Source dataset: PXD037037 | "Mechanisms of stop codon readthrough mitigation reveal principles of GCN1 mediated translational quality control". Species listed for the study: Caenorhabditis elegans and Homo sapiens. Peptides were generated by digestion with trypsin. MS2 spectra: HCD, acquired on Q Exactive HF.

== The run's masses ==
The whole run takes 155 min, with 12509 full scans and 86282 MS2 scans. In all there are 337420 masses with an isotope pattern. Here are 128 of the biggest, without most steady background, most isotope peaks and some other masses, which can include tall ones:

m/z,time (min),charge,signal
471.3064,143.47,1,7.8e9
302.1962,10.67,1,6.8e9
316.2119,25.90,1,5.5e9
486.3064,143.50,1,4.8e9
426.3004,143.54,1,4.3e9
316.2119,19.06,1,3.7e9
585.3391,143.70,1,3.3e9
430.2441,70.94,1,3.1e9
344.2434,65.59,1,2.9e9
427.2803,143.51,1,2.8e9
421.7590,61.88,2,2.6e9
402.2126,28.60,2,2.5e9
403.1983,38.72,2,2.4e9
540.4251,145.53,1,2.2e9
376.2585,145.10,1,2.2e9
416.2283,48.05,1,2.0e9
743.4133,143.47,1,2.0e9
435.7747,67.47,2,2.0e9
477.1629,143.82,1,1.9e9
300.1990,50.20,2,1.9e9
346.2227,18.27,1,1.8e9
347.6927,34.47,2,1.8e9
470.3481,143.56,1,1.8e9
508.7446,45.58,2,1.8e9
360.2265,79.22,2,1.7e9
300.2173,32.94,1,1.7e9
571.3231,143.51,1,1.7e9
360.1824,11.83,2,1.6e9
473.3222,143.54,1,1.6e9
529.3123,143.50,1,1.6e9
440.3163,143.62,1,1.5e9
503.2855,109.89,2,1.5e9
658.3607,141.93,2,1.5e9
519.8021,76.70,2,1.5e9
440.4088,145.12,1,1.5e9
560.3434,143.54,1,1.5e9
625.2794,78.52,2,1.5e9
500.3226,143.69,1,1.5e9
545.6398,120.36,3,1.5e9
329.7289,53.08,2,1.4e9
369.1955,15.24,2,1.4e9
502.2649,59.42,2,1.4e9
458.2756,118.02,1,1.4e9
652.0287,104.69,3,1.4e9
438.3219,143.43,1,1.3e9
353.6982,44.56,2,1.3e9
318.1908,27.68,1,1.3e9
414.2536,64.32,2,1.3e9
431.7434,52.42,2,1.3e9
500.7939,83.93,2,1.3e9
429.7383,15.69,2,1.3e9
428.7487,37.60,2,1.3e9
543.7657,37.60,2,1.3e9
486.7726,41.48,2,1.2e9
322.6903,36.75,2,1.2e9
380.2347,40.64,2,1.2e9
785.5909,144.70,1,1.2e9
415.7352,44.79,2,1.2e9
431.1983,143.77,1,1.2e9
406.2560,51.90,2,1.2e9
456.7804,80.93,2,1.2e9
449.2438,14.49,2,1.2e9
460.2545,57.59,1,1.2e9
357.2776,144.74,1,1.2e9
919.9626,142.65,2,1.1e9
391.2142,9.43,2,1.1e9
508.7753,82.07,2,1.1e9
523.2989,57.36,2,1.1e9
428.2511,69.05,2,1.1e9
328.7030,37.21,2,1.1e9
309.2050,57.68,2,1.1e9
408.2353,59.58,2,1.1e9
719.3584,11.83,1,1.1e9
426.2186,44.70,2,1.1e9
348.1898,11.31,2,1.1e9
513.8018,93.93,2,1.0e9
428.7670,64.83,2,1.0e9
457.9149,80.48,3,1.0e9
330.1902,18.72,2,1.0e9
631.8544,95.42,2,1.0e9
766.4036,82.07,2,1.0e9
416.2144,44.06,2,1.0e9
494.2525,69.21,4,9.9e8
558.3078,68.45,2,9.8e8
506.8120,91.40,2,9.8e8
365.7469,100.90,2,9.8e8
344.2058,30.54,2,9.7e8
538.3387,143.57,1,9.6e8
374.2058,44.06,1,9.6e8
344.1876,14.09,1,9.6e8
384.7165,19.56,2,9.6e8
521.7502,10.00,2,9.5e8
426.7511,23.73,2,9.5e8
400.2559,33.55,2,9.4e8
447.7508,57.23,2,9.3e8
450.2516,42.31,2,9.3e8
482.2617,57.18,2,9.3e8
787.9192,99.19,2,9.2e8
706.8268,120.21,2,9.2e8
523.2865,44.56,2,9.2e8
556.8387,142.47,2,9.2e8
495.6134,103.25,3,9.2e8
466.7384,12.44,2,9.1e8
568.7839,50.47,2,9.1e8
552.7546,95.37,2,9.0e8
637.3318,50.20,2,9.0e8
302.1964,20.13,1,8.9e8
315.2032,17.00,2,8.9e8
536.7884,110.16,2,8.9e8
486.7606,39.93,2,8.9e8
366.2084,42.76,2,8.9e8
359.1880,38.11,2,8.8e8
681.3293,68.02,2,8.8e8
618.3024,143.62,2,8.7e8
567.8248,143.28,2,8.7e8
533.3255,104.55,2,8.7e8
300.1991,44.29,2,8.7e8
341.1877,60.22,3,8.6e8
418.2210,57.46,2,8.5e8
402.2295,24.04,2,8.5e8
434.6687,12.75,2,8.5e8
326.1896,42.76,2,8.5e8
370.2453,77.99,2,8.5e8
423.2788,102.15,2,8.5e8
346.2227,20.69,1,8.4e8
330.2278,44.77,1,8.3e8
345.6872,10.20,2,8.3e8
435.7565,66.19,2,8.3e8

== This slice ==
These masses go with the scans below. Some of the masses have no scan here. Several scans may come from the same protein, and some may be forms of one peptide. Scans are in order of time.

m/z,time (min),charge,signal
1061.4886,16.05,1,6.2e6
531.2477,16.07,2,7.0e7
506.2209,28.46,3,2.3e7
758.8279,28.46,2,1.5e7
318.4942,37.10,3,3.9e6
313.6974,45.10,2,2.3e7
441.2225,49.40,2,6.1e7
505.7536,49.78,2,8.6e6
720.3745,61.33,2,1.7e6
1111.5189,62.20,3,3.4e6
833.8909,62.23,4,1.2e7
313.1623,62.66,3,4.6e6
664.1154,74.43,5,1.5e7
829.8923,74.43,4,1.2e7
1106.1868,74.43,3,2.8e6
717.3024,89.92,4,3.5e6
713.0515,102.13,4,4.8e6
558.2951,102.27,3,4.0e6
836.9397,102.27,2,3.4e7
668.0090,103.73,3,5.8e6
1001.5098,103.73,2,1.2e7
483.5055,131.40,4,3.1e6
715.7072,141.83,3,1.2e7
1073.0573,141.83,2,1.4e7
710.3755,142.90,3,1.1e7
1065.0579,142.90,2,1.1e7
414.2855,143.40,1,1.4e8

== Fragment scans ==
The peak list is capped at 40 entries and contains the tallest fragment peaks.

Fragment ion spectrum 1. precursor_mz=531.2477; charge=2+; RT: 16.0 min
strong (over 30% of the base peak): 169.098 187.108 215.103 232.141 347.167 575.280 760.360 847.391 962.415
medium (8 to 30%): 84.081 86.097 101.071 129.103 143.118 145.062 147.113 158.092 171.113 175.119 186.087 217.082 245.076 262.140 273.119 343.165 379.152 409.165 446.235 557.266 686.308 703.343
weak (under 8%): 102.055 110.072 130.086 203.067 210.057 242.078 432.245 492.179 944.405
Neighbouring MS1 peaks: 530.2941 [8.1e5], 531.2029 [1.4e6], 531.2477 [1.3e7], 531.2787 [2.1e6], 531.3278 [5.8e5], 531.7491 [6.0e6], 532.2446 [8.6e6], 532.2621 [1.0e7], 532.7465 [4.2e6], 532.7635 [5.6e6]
Peak labels: 175.12 y1 +R, 232.14 y2 +G, 347.17 y3 +D, 446.24 y4 +V, 575.28 y5 +E, 703.34 y6 +Q, 760.36 y7 +G, 847.39 y8 +S, 962.42 y9 +D, 215.10 b2 +VD, 158.09 y1-NH3, 557.27 y5-H2O, 686.31 y6-NH3, 343.17 y6-H2O²⁺, 944.41 y9-H2O, 187.11 a2, 145.06 int(SG), 186.09 int(GQ), 203.07 int(DS), 273.12 int(SGQ), 101.07 imm. Q, 102.06 imm. E
Top candidate: VDSGQEVDGR
Probability correct: 99%
Alternatives: none in contention
From: MICOS complex subunit MIC60-1 (immt-1, Q22505)

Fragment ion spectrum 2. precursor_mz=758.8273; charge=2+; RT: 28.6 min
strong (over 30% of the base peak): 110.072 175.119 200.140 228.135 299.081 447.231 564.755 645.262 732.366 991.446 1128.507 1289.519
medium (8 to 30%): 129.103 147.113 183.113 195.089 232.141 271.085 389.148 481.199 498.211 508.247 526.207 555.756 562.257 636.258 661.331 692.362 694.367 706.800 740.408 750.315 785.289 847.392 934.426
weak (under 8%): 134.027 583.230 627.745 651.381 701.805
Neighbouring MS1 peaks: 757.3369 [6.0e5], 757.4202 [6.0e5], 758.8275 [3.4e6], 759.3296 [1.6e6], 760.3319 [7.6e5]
Peak labels: 175.12 y1 +R, 447.23 y4 +SAN, 562.26 y5 +D, 661.33 y6 +V, 732.37 y7 +A, 847.39 y8 +D, 934.43 y9 +S, 991.45 y10 +G, 1128.51 y11 +H, 564.76 y11²⁺, 389.15 b3 +N(+0.98)IC(+57.02), 526.21 b4 +H, 583.23 b5 +G, 785.29 b7 +SD, 555.76 y11-H2O²⁺, 636.26 y12-NH3²⁺, 498.21 a4, 750.32 p-NH3²⁺, 195.09 int(HG), 110.07 imm. H
Top candidate: N(+0.98)IC(+57.02)HGSDAVDSANR
Probability correct: 85%
Alternatives: none in contention
From: Nucleoside diphosphate kinase (ndk-1, Q93576)

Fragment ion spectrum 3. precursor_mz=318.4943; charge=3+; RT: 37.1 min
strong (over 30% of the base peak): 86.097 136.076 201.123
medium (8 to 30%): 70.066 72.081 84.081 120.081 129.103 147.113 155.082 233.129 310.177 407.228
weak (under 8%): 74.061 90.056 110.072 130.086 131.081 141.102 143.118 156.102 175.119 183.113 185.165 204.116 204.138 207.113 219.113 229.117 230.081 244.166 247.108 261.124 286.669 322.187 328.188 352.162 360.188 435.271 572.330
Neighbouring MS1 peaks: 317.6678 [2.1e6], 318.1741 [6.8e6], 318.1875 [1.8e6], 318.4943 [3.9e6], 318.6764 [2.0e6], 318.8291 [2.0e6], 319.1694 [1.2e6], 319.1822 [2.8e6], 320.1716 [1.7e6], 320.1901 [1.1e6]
Peak labels: 175.12 y1 +R, 322.19 y2 +F, 435.27 y3 +I, 572.33 y4 +H, 286.67 y4²⁺, 360.19 y5²⁺ +M(+15.99), 328.19 y5-CH4SO²⁺, 207.11 a2, 86.10 imm. L/I, 110.07 imm. H, 120.08 imm. F, 136.08 imm. Y
Top candidate: AYM(+15.99)HIFR
Probability correct: 99%
Alternatives: none in contention
From: GB1/RHD3-type G domain-containing protein (atln-1, Q9BMU4)

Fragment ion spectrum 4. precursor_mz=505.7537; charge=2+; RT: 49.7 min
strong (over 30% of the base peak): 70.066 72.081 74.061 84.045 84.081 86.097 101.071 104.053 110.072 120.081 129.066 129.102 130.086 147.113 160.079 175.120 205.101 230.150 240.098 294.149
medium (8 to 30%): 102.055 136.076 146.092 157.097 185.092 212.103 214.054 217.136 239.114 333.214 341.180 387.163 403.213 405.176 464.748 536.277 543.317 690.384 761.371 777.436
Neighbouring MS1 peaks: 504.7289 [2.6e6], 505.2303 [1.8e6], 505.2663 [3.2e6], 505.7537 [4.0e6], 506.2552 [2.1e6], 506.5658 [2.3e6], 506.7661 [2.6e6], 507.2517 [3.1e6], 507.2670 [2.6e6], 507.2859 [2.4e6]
Peak labels: 147.11 y1 +K, 294.15 y2 +M(+15.99), 536.28 y4 +LE, 129.10 y1-H2O, 130.09 y1-NH3, 230.15 y2-CH4SO, 405.18 y3-H2O, 543.32 y5-CH4SO, 690.38 y6-CH4SO, 239.11 b2-H2O, 240.10 b2-NH3, 387.16 b3-NH3, 101.07 a1, 84.05 imm. E-H2O, 84.08 imm. K-NH3, 86.10 imm. L/I, 102.06 imm. E, 104.05 imm. M, 120.08 imm. F
Top candidate: QQFALEM(+15.99)K
Probability correct: 90%
Alternatives: none in contention
From: MICOS complex subunit MIC60-1 (immt-1, Q22505)

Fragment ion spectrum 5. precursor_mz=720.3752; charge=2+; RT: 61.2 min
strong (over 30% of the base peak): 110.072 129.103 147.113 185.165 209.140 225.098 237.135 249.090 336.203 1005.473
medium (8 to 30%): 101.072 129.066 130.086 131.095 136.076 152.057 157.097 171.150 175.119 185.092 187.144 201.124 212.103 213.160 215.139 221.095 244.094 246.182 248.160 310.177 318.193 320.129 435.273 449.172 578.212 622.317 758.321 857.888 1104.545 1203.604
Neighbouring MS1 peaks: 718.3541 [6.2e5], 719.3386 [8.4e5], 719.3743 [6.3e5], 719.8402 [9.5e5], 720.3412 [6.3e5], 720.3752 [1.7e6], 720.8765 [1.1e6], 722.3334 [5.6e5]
Peak labels: 147.11 y1 +K, 248.16 y2 +T, 1005.47 y9, 1104.55 y10 +V, 1203.60 y11 +V, 237.14 b2 +HV, 336.20 b3 +V, 435.27 b4 +V, 129.10 y1-H2O, 130.09 y1-NH3, 318.19 b3-H2O, 209.14 a2, 187.14 int(LT-CO), 215.14 int(LT), 110.07 imm. H
Top candidate: HVVVPESDLTDTK
Probability correct: 90%
Alternatives: none in contention
From: DNA polymerase delta subunit 3 (CELE_R04F11.3, Q21730)

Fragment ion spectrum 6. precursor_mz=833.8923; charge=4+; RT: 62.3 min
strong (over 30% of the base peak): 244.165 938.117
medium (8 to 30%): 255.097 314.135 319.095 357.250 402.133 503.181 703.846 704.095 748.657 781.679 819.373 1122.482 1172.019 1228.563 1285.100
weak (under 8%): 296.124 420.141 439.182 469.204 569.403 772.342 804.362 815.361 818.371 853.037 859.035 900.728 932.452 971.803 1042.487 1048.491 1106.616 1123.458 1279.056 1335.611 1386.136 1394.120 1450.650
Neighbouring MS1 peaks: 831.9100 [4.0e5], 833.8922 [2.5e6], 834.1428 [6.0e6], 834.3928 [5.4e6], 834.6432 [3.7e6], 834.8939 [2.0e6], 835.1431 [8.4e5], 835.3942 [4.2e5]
Peak labels: 244.17 y2 +PK, 357.25 y3 +L, 569.40 y5 +VL, 1106.62 y10, 938.12 y24³⁺, 971.80 y25³⁺ +T, 1048.49 y27³⁺ +ET, 319.10 b2 +(+42.01)-M(+15.99)E, 420.14 b3 +T, 1285.10 y22-H2O²⁺, 255.10 b2-CH4SO, 402.13 b3-H2O, 503.18 b4-H2O, 469.20 int(PQNE)
Top candidate: (+42.01)-M(+15.99)ETTPQNEHNEHQQQQHAGHVEDVLLPK
Probability correct: 90%
Alternatives: none in contention
From: GB1/RHD3-type G domain-containing protein (atln-1, Q9BMU4)

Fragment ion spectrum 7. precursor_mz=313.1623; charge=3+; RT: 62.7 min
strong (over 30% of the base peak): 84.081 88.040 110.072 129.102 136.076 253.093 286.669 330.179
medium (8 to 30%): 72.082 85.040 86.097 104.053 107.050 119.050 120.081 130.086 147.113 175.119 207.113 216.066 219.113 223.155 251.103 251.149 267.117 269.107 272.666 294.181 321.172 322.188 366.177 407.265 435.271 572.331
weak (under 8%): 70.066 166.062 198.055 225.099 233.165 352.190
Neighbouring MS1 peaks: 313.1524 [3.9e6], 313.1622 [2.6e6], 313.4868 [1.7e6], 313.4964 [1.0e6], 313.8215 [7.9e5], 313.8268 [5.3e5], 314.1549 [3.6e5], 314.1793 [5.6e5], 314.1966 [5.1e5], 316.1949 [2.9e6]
Against scan 3, the neutral mass is about 16.00 Da lighter. Recurring here: that scan's y1, y2, y3, y4 and y4²⁺. Shifted by that mass, divided by the ion's charge: that scan's y5²⁺ to 352.19.
Peak labels: 175.12 y1 +R, 322.19 y2 +F, 435.27 y3 +I, 572.33 y4 +H, 286.67 y4²⁺, 352.19 y5²⁺ +M, 207.11 a2, 223.16 int(HI-CO), 251.15 int(HI), 269.11 int(MH), 86.10 imm. L/I, 104.05 imm. M, 110.07 imm. H, 120.08 imm. F, 136.08 imm. Y
Top candidate: AYMHIFR
Probability correct: 99%
Alternatives: none in contention
From: GB1/RHD3-type G domain-containing protein (atln-1, Q9BMU4)

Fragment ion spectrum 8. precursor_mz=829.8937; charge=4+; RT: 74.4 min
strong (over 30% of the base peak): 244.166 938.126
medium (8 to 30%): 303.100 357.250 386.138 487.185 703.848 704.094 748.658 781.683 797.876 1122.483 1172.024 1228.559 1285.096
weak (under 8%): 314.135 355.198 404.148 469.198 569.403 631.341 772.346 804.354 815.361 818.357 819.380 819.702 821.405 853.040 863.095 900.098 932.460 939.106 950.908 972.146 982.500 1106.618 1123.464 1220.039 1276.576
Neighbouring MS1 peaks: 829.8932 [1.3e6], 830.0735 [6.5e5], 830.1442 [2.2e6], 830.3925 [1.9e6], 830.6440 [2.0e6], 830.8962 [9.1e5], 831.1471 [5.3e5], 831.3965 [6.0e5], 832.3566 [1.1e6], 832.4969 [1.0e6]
Relative to scan 6, the neutral mass is about 15.99 Da lighter. Recurring here: that scan's y2, y3, y5, y10 and y24³⁺. Shifted by that mass: that scan's b2 to 303.10, b3 to 404.15.
Peak labels: 244.17 y2 +PK, 357.25 y3 +L, 569.40 y5 +VL, 1106.62 y10, 982.50 y17²⁺, 863.10 y22³⁺, 938.13 y24³⁺ +PQ, 303.10 b2 +(+42.01)-ME, 404.15 b3 +T, 386.14 b3-H2O, 487.19 b4-H2O
Top candidate: (+42.01)-METTPQNEHNEHQQQQHAGHVEDVLLPK
Probability correct: 90%
Alternatives: none in contention
From: GB1/RHD3-type G domain-containing protein (atln-1, Q9BMU4)

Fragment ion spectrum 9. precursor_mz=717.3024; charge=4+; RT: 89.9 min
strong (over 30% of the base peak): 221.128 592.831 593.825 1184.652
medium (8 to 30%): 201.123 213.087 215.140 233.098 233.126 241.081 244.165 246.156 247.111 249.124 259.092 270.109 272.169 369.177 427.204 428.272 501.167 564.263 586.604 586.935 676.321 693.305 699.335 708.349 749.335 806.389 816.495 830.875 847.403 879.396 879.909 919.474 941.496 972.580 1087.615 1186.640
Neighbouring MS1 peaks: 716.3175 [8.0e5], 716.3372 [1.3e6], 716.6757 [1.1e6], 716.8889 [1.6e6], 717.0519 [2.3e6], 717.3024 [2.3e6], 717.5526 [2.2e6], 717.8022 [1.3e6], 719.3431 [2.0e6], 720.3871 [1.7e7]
Peak labels: 427.20 y3 +HDR, 564.26 y4 +H, 693.31 y5 +E, 806.39 y6 +L, 919.47 y7 +L, 749.34 y12²⁺, 830.88 y13²⁺ +Y, 879.40 y14²⁺ +P, 586.60 y14³⁺, 847.40 y14-CH4SO²⁺, 501.17 b4-H2O, 233.10 a2, 586.94 y14³⁺+i
Top candidate: EMEEVC(+57.02)GGDTPYM(+15.99)STNELLEHHDR isolated at M+1
Probability correct: 90%
Alternatives: none in contention
From: GB1/RHD3-type G domain-containing protein (atln-1, Q9BMU4)

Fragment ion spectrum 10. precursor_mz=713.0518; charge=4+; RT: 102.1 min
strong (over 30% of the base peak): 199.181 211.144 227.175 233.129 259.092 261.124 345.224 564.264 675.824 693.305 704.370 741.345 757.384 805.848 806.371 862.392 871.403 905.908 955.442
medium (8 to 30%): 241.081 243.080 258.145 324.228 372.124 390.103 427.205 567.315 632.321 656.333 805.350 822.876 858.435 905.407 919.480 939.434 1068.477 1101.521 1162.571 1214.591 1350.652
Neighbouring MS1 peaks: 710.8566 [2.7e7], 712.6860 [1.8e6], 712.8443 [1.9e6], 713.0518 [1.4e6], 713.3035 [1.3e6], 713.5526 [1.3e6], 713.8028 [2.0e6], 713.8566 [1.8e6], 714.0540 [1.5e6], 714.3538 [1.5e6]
Peak labels: 427.21 y3 +HDR, 564.26 y4 +H, 693.31 y5 +E, 919.48 y7 +LL, 1162.57 y9 +NE, 1350.65 y11 +ST, 675.82 y11²⁺, 741.35 y12²⁺ +M, 822.88 y13²⁺ +Y, 871.40 y14²⁺ +P, 862.39 y14-H2O²⁺, 243.08 b2-H2O, 372.12 b3-H2O
Top candidate: EMEEVC(+57.02)GGDTPYMSTNELLEHHDR
Probability correct: 90%
Alternatives: none in contention
From: GB1/RHD3-type G domain-containing protein (atln-1, Q9BMU4)

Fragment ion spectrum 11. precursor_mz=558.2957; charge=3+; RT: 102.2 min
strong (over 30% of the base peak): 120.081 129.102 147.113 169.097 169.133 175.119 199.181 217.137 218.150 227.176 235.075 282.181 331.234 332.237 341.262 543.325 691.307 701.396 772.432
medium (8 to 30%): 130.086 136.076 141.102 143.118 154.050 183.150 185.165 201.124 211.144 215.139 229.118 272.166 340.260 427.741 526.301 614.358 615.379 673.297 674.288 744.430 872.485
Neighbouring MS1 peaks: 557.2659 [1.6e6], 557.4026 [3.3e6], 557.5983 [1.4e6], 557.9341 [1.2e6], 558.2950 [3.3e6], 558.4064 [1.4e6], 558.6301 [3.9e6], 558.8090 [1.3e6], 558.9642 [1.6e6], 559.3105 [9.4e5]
Peak labels: 175.12 y1 +R, 543.33 y5, 272.17 y5²⁺, 614.36 y6 +A, 701.40 y7 +S, 772.43 y8 +A, 235.08 b2 +SM(+15.99), 691.31 b7, 526.30 y5-NH3, 673.30 b7-H2O, 674.29 b7-NH3, 282.18 int(PLA)
Top candidate: SM(+15.99)LGATNPLASAPGTIR
Probability correct: 90%
Alternatives: none in contention
From: Nucleoside diphosphate kinase (ndk-1, Q93576)

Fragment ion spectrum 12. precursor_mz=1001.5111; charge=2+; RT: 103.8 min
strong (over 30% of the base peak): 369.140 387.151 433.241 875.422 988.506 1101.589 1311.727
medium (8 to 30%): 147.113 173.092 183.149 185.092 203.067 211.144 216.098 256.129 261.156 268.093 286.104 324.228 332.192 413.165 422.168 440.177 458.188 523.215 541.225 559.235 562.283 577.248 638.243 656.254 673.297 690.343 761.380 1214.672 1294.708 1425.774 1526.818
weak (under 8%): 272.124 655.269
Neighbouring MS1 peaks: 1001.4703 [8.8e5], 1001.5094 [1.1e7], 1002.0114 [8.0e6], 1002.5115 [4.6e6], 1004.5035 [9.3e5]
Peak labels: 147.11 y1 +K, 261.16 y2 +N, 332.19 y3 +A, 433.24 y4 +T, 562.28 y5 +E, 690.34 y6 +Q, 761.38 y7 +A, 875.42 y8 +N, 988.51 y9 +L, 1101.59 y10 +L, 1214.67 y11 +L, 1311.73 y12 +P, 1425.77 y13 +N, 1526.82 y14 +T, 203.07 b2 +DS, 577.25 b6, 1294.71 y12-NH3, 286.10 b3-H2O, 387.15 b4-H2O, 458.19 b5-H2O, 559.24 b6-H2O, 173.09 int(TA), 183.15 int(PL-CO), 211.14 int(PL), 216.10 int(TN), 324.23 int(PLL)
Top candidate: DSTTATNPLLLNAQETANK
Probability correct: 99%
Alternatives: none in contention
From: MICOS complex subunit MIC60-1 (immt-1, Q22505)

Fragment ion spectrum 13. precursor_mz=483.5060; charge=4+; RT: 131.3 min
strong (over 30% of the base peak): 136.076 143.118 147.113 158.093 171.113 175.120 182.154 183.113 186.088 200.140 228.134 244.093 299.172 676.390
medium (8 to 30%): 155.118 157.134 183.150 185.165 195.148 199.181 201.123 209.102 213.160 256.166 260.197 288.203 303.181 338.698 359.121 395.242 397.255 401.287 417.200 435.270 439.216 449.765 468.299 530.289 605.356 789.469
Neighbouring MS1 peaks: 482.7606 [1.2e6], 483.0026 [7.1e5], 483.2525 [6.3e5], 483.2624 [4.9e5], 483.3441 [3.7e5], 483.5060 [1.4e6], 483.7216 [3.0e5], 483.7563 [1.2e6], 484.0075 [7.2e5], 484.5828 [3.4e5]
Peak labels: none made
Top candidate: no peptide assigned

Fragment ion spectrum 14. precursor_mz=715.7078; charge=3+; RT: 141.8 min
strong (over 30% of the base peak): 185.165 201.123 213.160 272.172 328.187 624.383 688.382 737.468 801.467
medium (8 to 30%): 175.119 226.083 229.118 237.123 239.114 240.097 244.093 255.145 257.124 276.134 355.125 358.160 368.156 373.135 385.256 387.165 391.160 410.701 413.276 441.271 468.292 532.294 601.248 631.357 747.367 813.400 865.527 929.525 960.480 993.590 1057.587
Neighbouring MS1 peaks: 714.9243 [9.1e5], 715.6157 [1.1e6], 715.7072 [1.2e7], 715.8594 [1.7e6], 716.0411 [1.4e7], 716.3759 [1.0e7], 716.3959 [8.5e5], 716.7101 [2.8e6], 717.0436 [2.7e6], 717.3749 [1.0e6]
Peak labels: 175.12 y1 +R, 272.17 y2 +P, 385.26 y3 +I, 532.29 y4 +M(+15.99), 631.36 y5 +V, 688.38 y6 +G, 801.47 y7 +L, 929.53 y8 +Q, 1057.59 y9 +Q, 213.16 b2 +LV, 328.19 b3 +D, 441.27 b4 +I, 813.40 b7 +ENE, 255.15 y2-NH3, 468.29 y4-CH4SO, 624.38 y6-CH4SO, 737.47 y7-CH4SO, 865.53 y8-CH4SO, 993.59 y9-CH4SO, 185.17 a2, 413.28 a4, 201.12 int(DI-CO), 226.08 int(EN-H2O), 229.12 int(DI), 244.09 int(EN), 257.12 int(QQ), 276.13 int(FQ), 355.13 int(ENE-H2O), 358.16 int(DIE), 373.14 int(ENE), 391.16 int(NEF)
Top candidate: LVDIENEFQQQLGVM(+15.99)IPR
Probability correct: 99%
Alternatives: none in contention
From: GB1/RHD3-type G domain-containing protein (atln-1, Q9BMU4)

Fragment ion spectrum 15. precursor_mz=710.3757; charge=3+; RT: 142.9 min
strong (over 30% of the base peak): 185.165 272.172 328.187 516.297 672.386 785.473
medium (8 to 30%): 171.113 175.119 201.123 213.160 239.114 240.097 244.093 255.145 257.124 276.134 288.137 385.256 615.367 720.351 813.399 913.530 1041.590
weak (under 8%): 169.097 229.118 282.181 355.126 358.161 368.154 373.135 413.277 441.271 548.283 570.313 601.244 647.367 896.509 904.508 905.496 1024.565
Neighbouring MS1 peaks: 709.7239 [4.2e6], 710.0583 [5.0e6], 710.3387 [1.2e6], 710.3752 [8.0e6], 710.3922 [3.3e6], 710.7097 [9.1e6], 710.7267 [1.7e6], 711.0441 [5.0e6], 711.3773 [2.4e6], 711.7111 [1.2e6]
Relative to scan 14, the neutral mass is about 16.00 Da lighter. Shared peaks include scan 14's b2, b3, b4, b7, y1, y2 and y3. Shifted by that mass: that scan's y4 to 516.30, y5 to 615.37, y6 to 672.39, y7 to 785.47, y8 to 913.53.
Peak labels: 175.12 y1 +R, 272.17 y2 +P, 385.26 y3 +I, 516.30 y4 +M, 615.37 y5 +V, 672.39 y6 +G, 785.47 y7 +L, 913.53 y8 +Q, 1041.59 y9 +Q, 213.16 b2 +LV, 328.19 b3 +D, 441.27 b4 +I, 570.31 b5 +E, 813.40 b7 +NE, 255.15 y2-NH3, 896.51 y8-NH3, 1024.57 y9-NH3, 185.17 a2, 413.28 a4, 171.11 int(LG), 201.12 int(DI-CO), 229.12 int(DI), 244.09 int(EN), 257.12 int(QQ), 276.13 int(FQ), 288.14 int(GVM), 355.13 int(ENE-H2O), 358.16 int(DIE), 373.14 int(ENE)
Top candidate: LVDIENEFQQQLGVMIPR
Probability correct: 99%
Alternatives: none in contention
From: GB1/RHD3-type G domain-containing protein (atln-1, Q9BMU4)

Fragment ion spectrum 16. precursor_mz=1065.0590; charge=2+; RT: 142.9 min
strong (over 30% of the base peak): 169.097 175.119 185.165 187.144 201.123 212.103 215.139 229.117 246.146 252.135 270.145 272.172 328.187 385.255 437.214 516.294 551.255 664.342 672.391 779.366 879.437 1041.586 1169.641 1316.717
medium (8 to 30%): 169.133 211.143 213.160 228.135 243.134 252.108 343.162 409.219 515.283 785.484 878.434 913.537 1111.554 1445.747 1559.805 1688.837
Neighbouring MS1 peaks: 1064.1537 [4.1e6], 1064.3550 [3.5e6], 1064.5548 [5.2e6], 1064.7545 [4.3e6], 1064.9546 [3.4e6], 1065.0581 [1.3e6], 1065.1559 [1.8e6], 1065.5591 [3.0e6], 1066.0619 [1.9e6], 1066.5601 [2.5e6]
The same neutral mass as scan 15, in a different charge state and at about the same time. The peaks in common include that scan's y1, y2, y3, y4, y6, y7, y8 and y9.
Peak labels: 175.12 y1 +R, 272.17 y2 +P, 385.26 y3 +I, 516.29 y4 +M, 672.39 y6 +GV, 785.48 y7 +L, 913.54 y8 +Q, 1041.59 y9 +Q, 1169.64 y10 +Q, 1316.72 y11 +F, 1445.75 y12 +E, 1559.81 y13 +N, 1688.84 y14 +E, 213.16 b2 +LV, 328.19 b3 +D, 185.17 a2, 201.12 int(DI-CO), 211.14 int(IP), 215.14 int(IE-CO), 229.12 int(DI), 243.13 int(IE)
Top candidate: LVDIENEFQQQLGVMIPR
Probability correct: 99%
Alternatives: none in contention
From: GB1/RHD3-type G domain-containing protein (atln-1, Q9BMU4)

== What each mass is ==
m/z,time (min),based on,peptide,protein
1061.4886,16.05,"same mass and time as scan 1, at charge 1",VDSGQEVDGR,immt-1
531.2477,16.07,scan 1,VDSGQEVDGR,immt-1
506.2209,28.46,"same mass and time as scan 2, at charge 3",N(+0.98)IC(+57.02)HGSDAVDSANR,ndk-1
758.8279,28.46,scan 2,N(+0.98)IC(+57.02)HGSDAVDSANR,ndk-1
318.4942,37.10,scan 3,AYM(+15.99)HIFR,atln-1
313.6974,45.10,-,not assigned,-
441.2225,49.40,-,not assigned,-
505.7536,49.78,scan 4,QQFALEM(+15.99)K,immt-1
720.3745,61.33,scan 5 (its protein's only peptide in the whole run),HVVVPESDLTDTK,DNA polymerase delta subunit 3 (Q21730) (rests on one peptide)
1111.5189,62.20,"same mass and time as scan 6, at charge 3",(+42.01)-M(+15.99)ETTPQNEHNEHQQQQHAGHVEDVLLPK,atln-1
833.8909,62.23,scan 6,(+42.01)-M(+15.99)ETTPQNEHNEHQQQQHAGHVEDVLLPK,atln-1
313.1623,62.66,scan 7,AYMHIFR,atln-1
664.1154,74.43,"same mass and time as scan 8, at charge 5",(+42.01)-METTPQNEHNEHQQQQHAGHVEDVLLPK,atln-1
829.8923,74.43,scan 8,(+42.01)-METTPQNEHNEHQQQQHAGHVEDVLLPK,atln-1
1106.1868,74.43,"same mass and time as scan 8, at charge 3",(+42.01)-METTPQNEHNEHQQQQHAGHVEDVLLPK,atln-1
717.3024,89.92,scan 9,EMEEVC(+57.02)GGDTPYM(+15.99)STNELLEHHDR isolated at M+1,atln-1
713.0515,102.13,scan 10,EMEEVC(+57.02)GGDTPYMSTNELLEHHDR,atln-1
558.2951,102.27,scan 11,SM(+15.99)LGATNPLASAPGTIR,ndk-1
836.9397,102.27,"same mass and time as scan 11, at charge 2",SM(+15.99)LGATNPLASAPGTIR,ndk-1
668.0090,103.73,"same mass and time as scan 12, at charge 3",DSTTATNPLLLNAQETANK,immt-1
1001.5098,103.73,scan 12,DSTTATNPLLLNAQETANK,immt-1
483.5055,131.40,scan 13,not assigned,-
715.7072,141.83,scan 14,LVDIENEFQQQLGVM(+15.99)IPR,atln-1
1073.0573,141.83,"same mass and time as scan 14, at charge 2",LVDIENEFQQQLGVM(+15.99)IPR,atln-1
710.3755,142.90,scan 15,LVDIENEFQQQLGVMIPR,atln-1
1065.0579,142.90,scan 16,LVDIENEFQQQLGVMIPR,atln-1
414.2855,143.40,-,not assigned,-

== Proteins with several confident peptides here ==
- Scans 1, 4 and 12: 3 peptides of MICOS complex subunit MIC60-1 (immt-1, Q22505). These scans cover residues 227-236, 252-270 and 304-311 of its 679 residues.
- Scans 2 and 11: 2 peptides of Nucleoside diphosphate kinase (ndk-1, Q93576). These scans cover residues 89-105 and 115-128 of its 153 residues.
- Scans 3, 6, 7, 8, 9, 10, 14, 15 and 16: 4 peptides of GB1/RHD3-type G domain-containing protein (atln-1, Q9BMU4). These scans cover residues 1-28, 297-314, 342-348 and 381-404 of its 573 residues.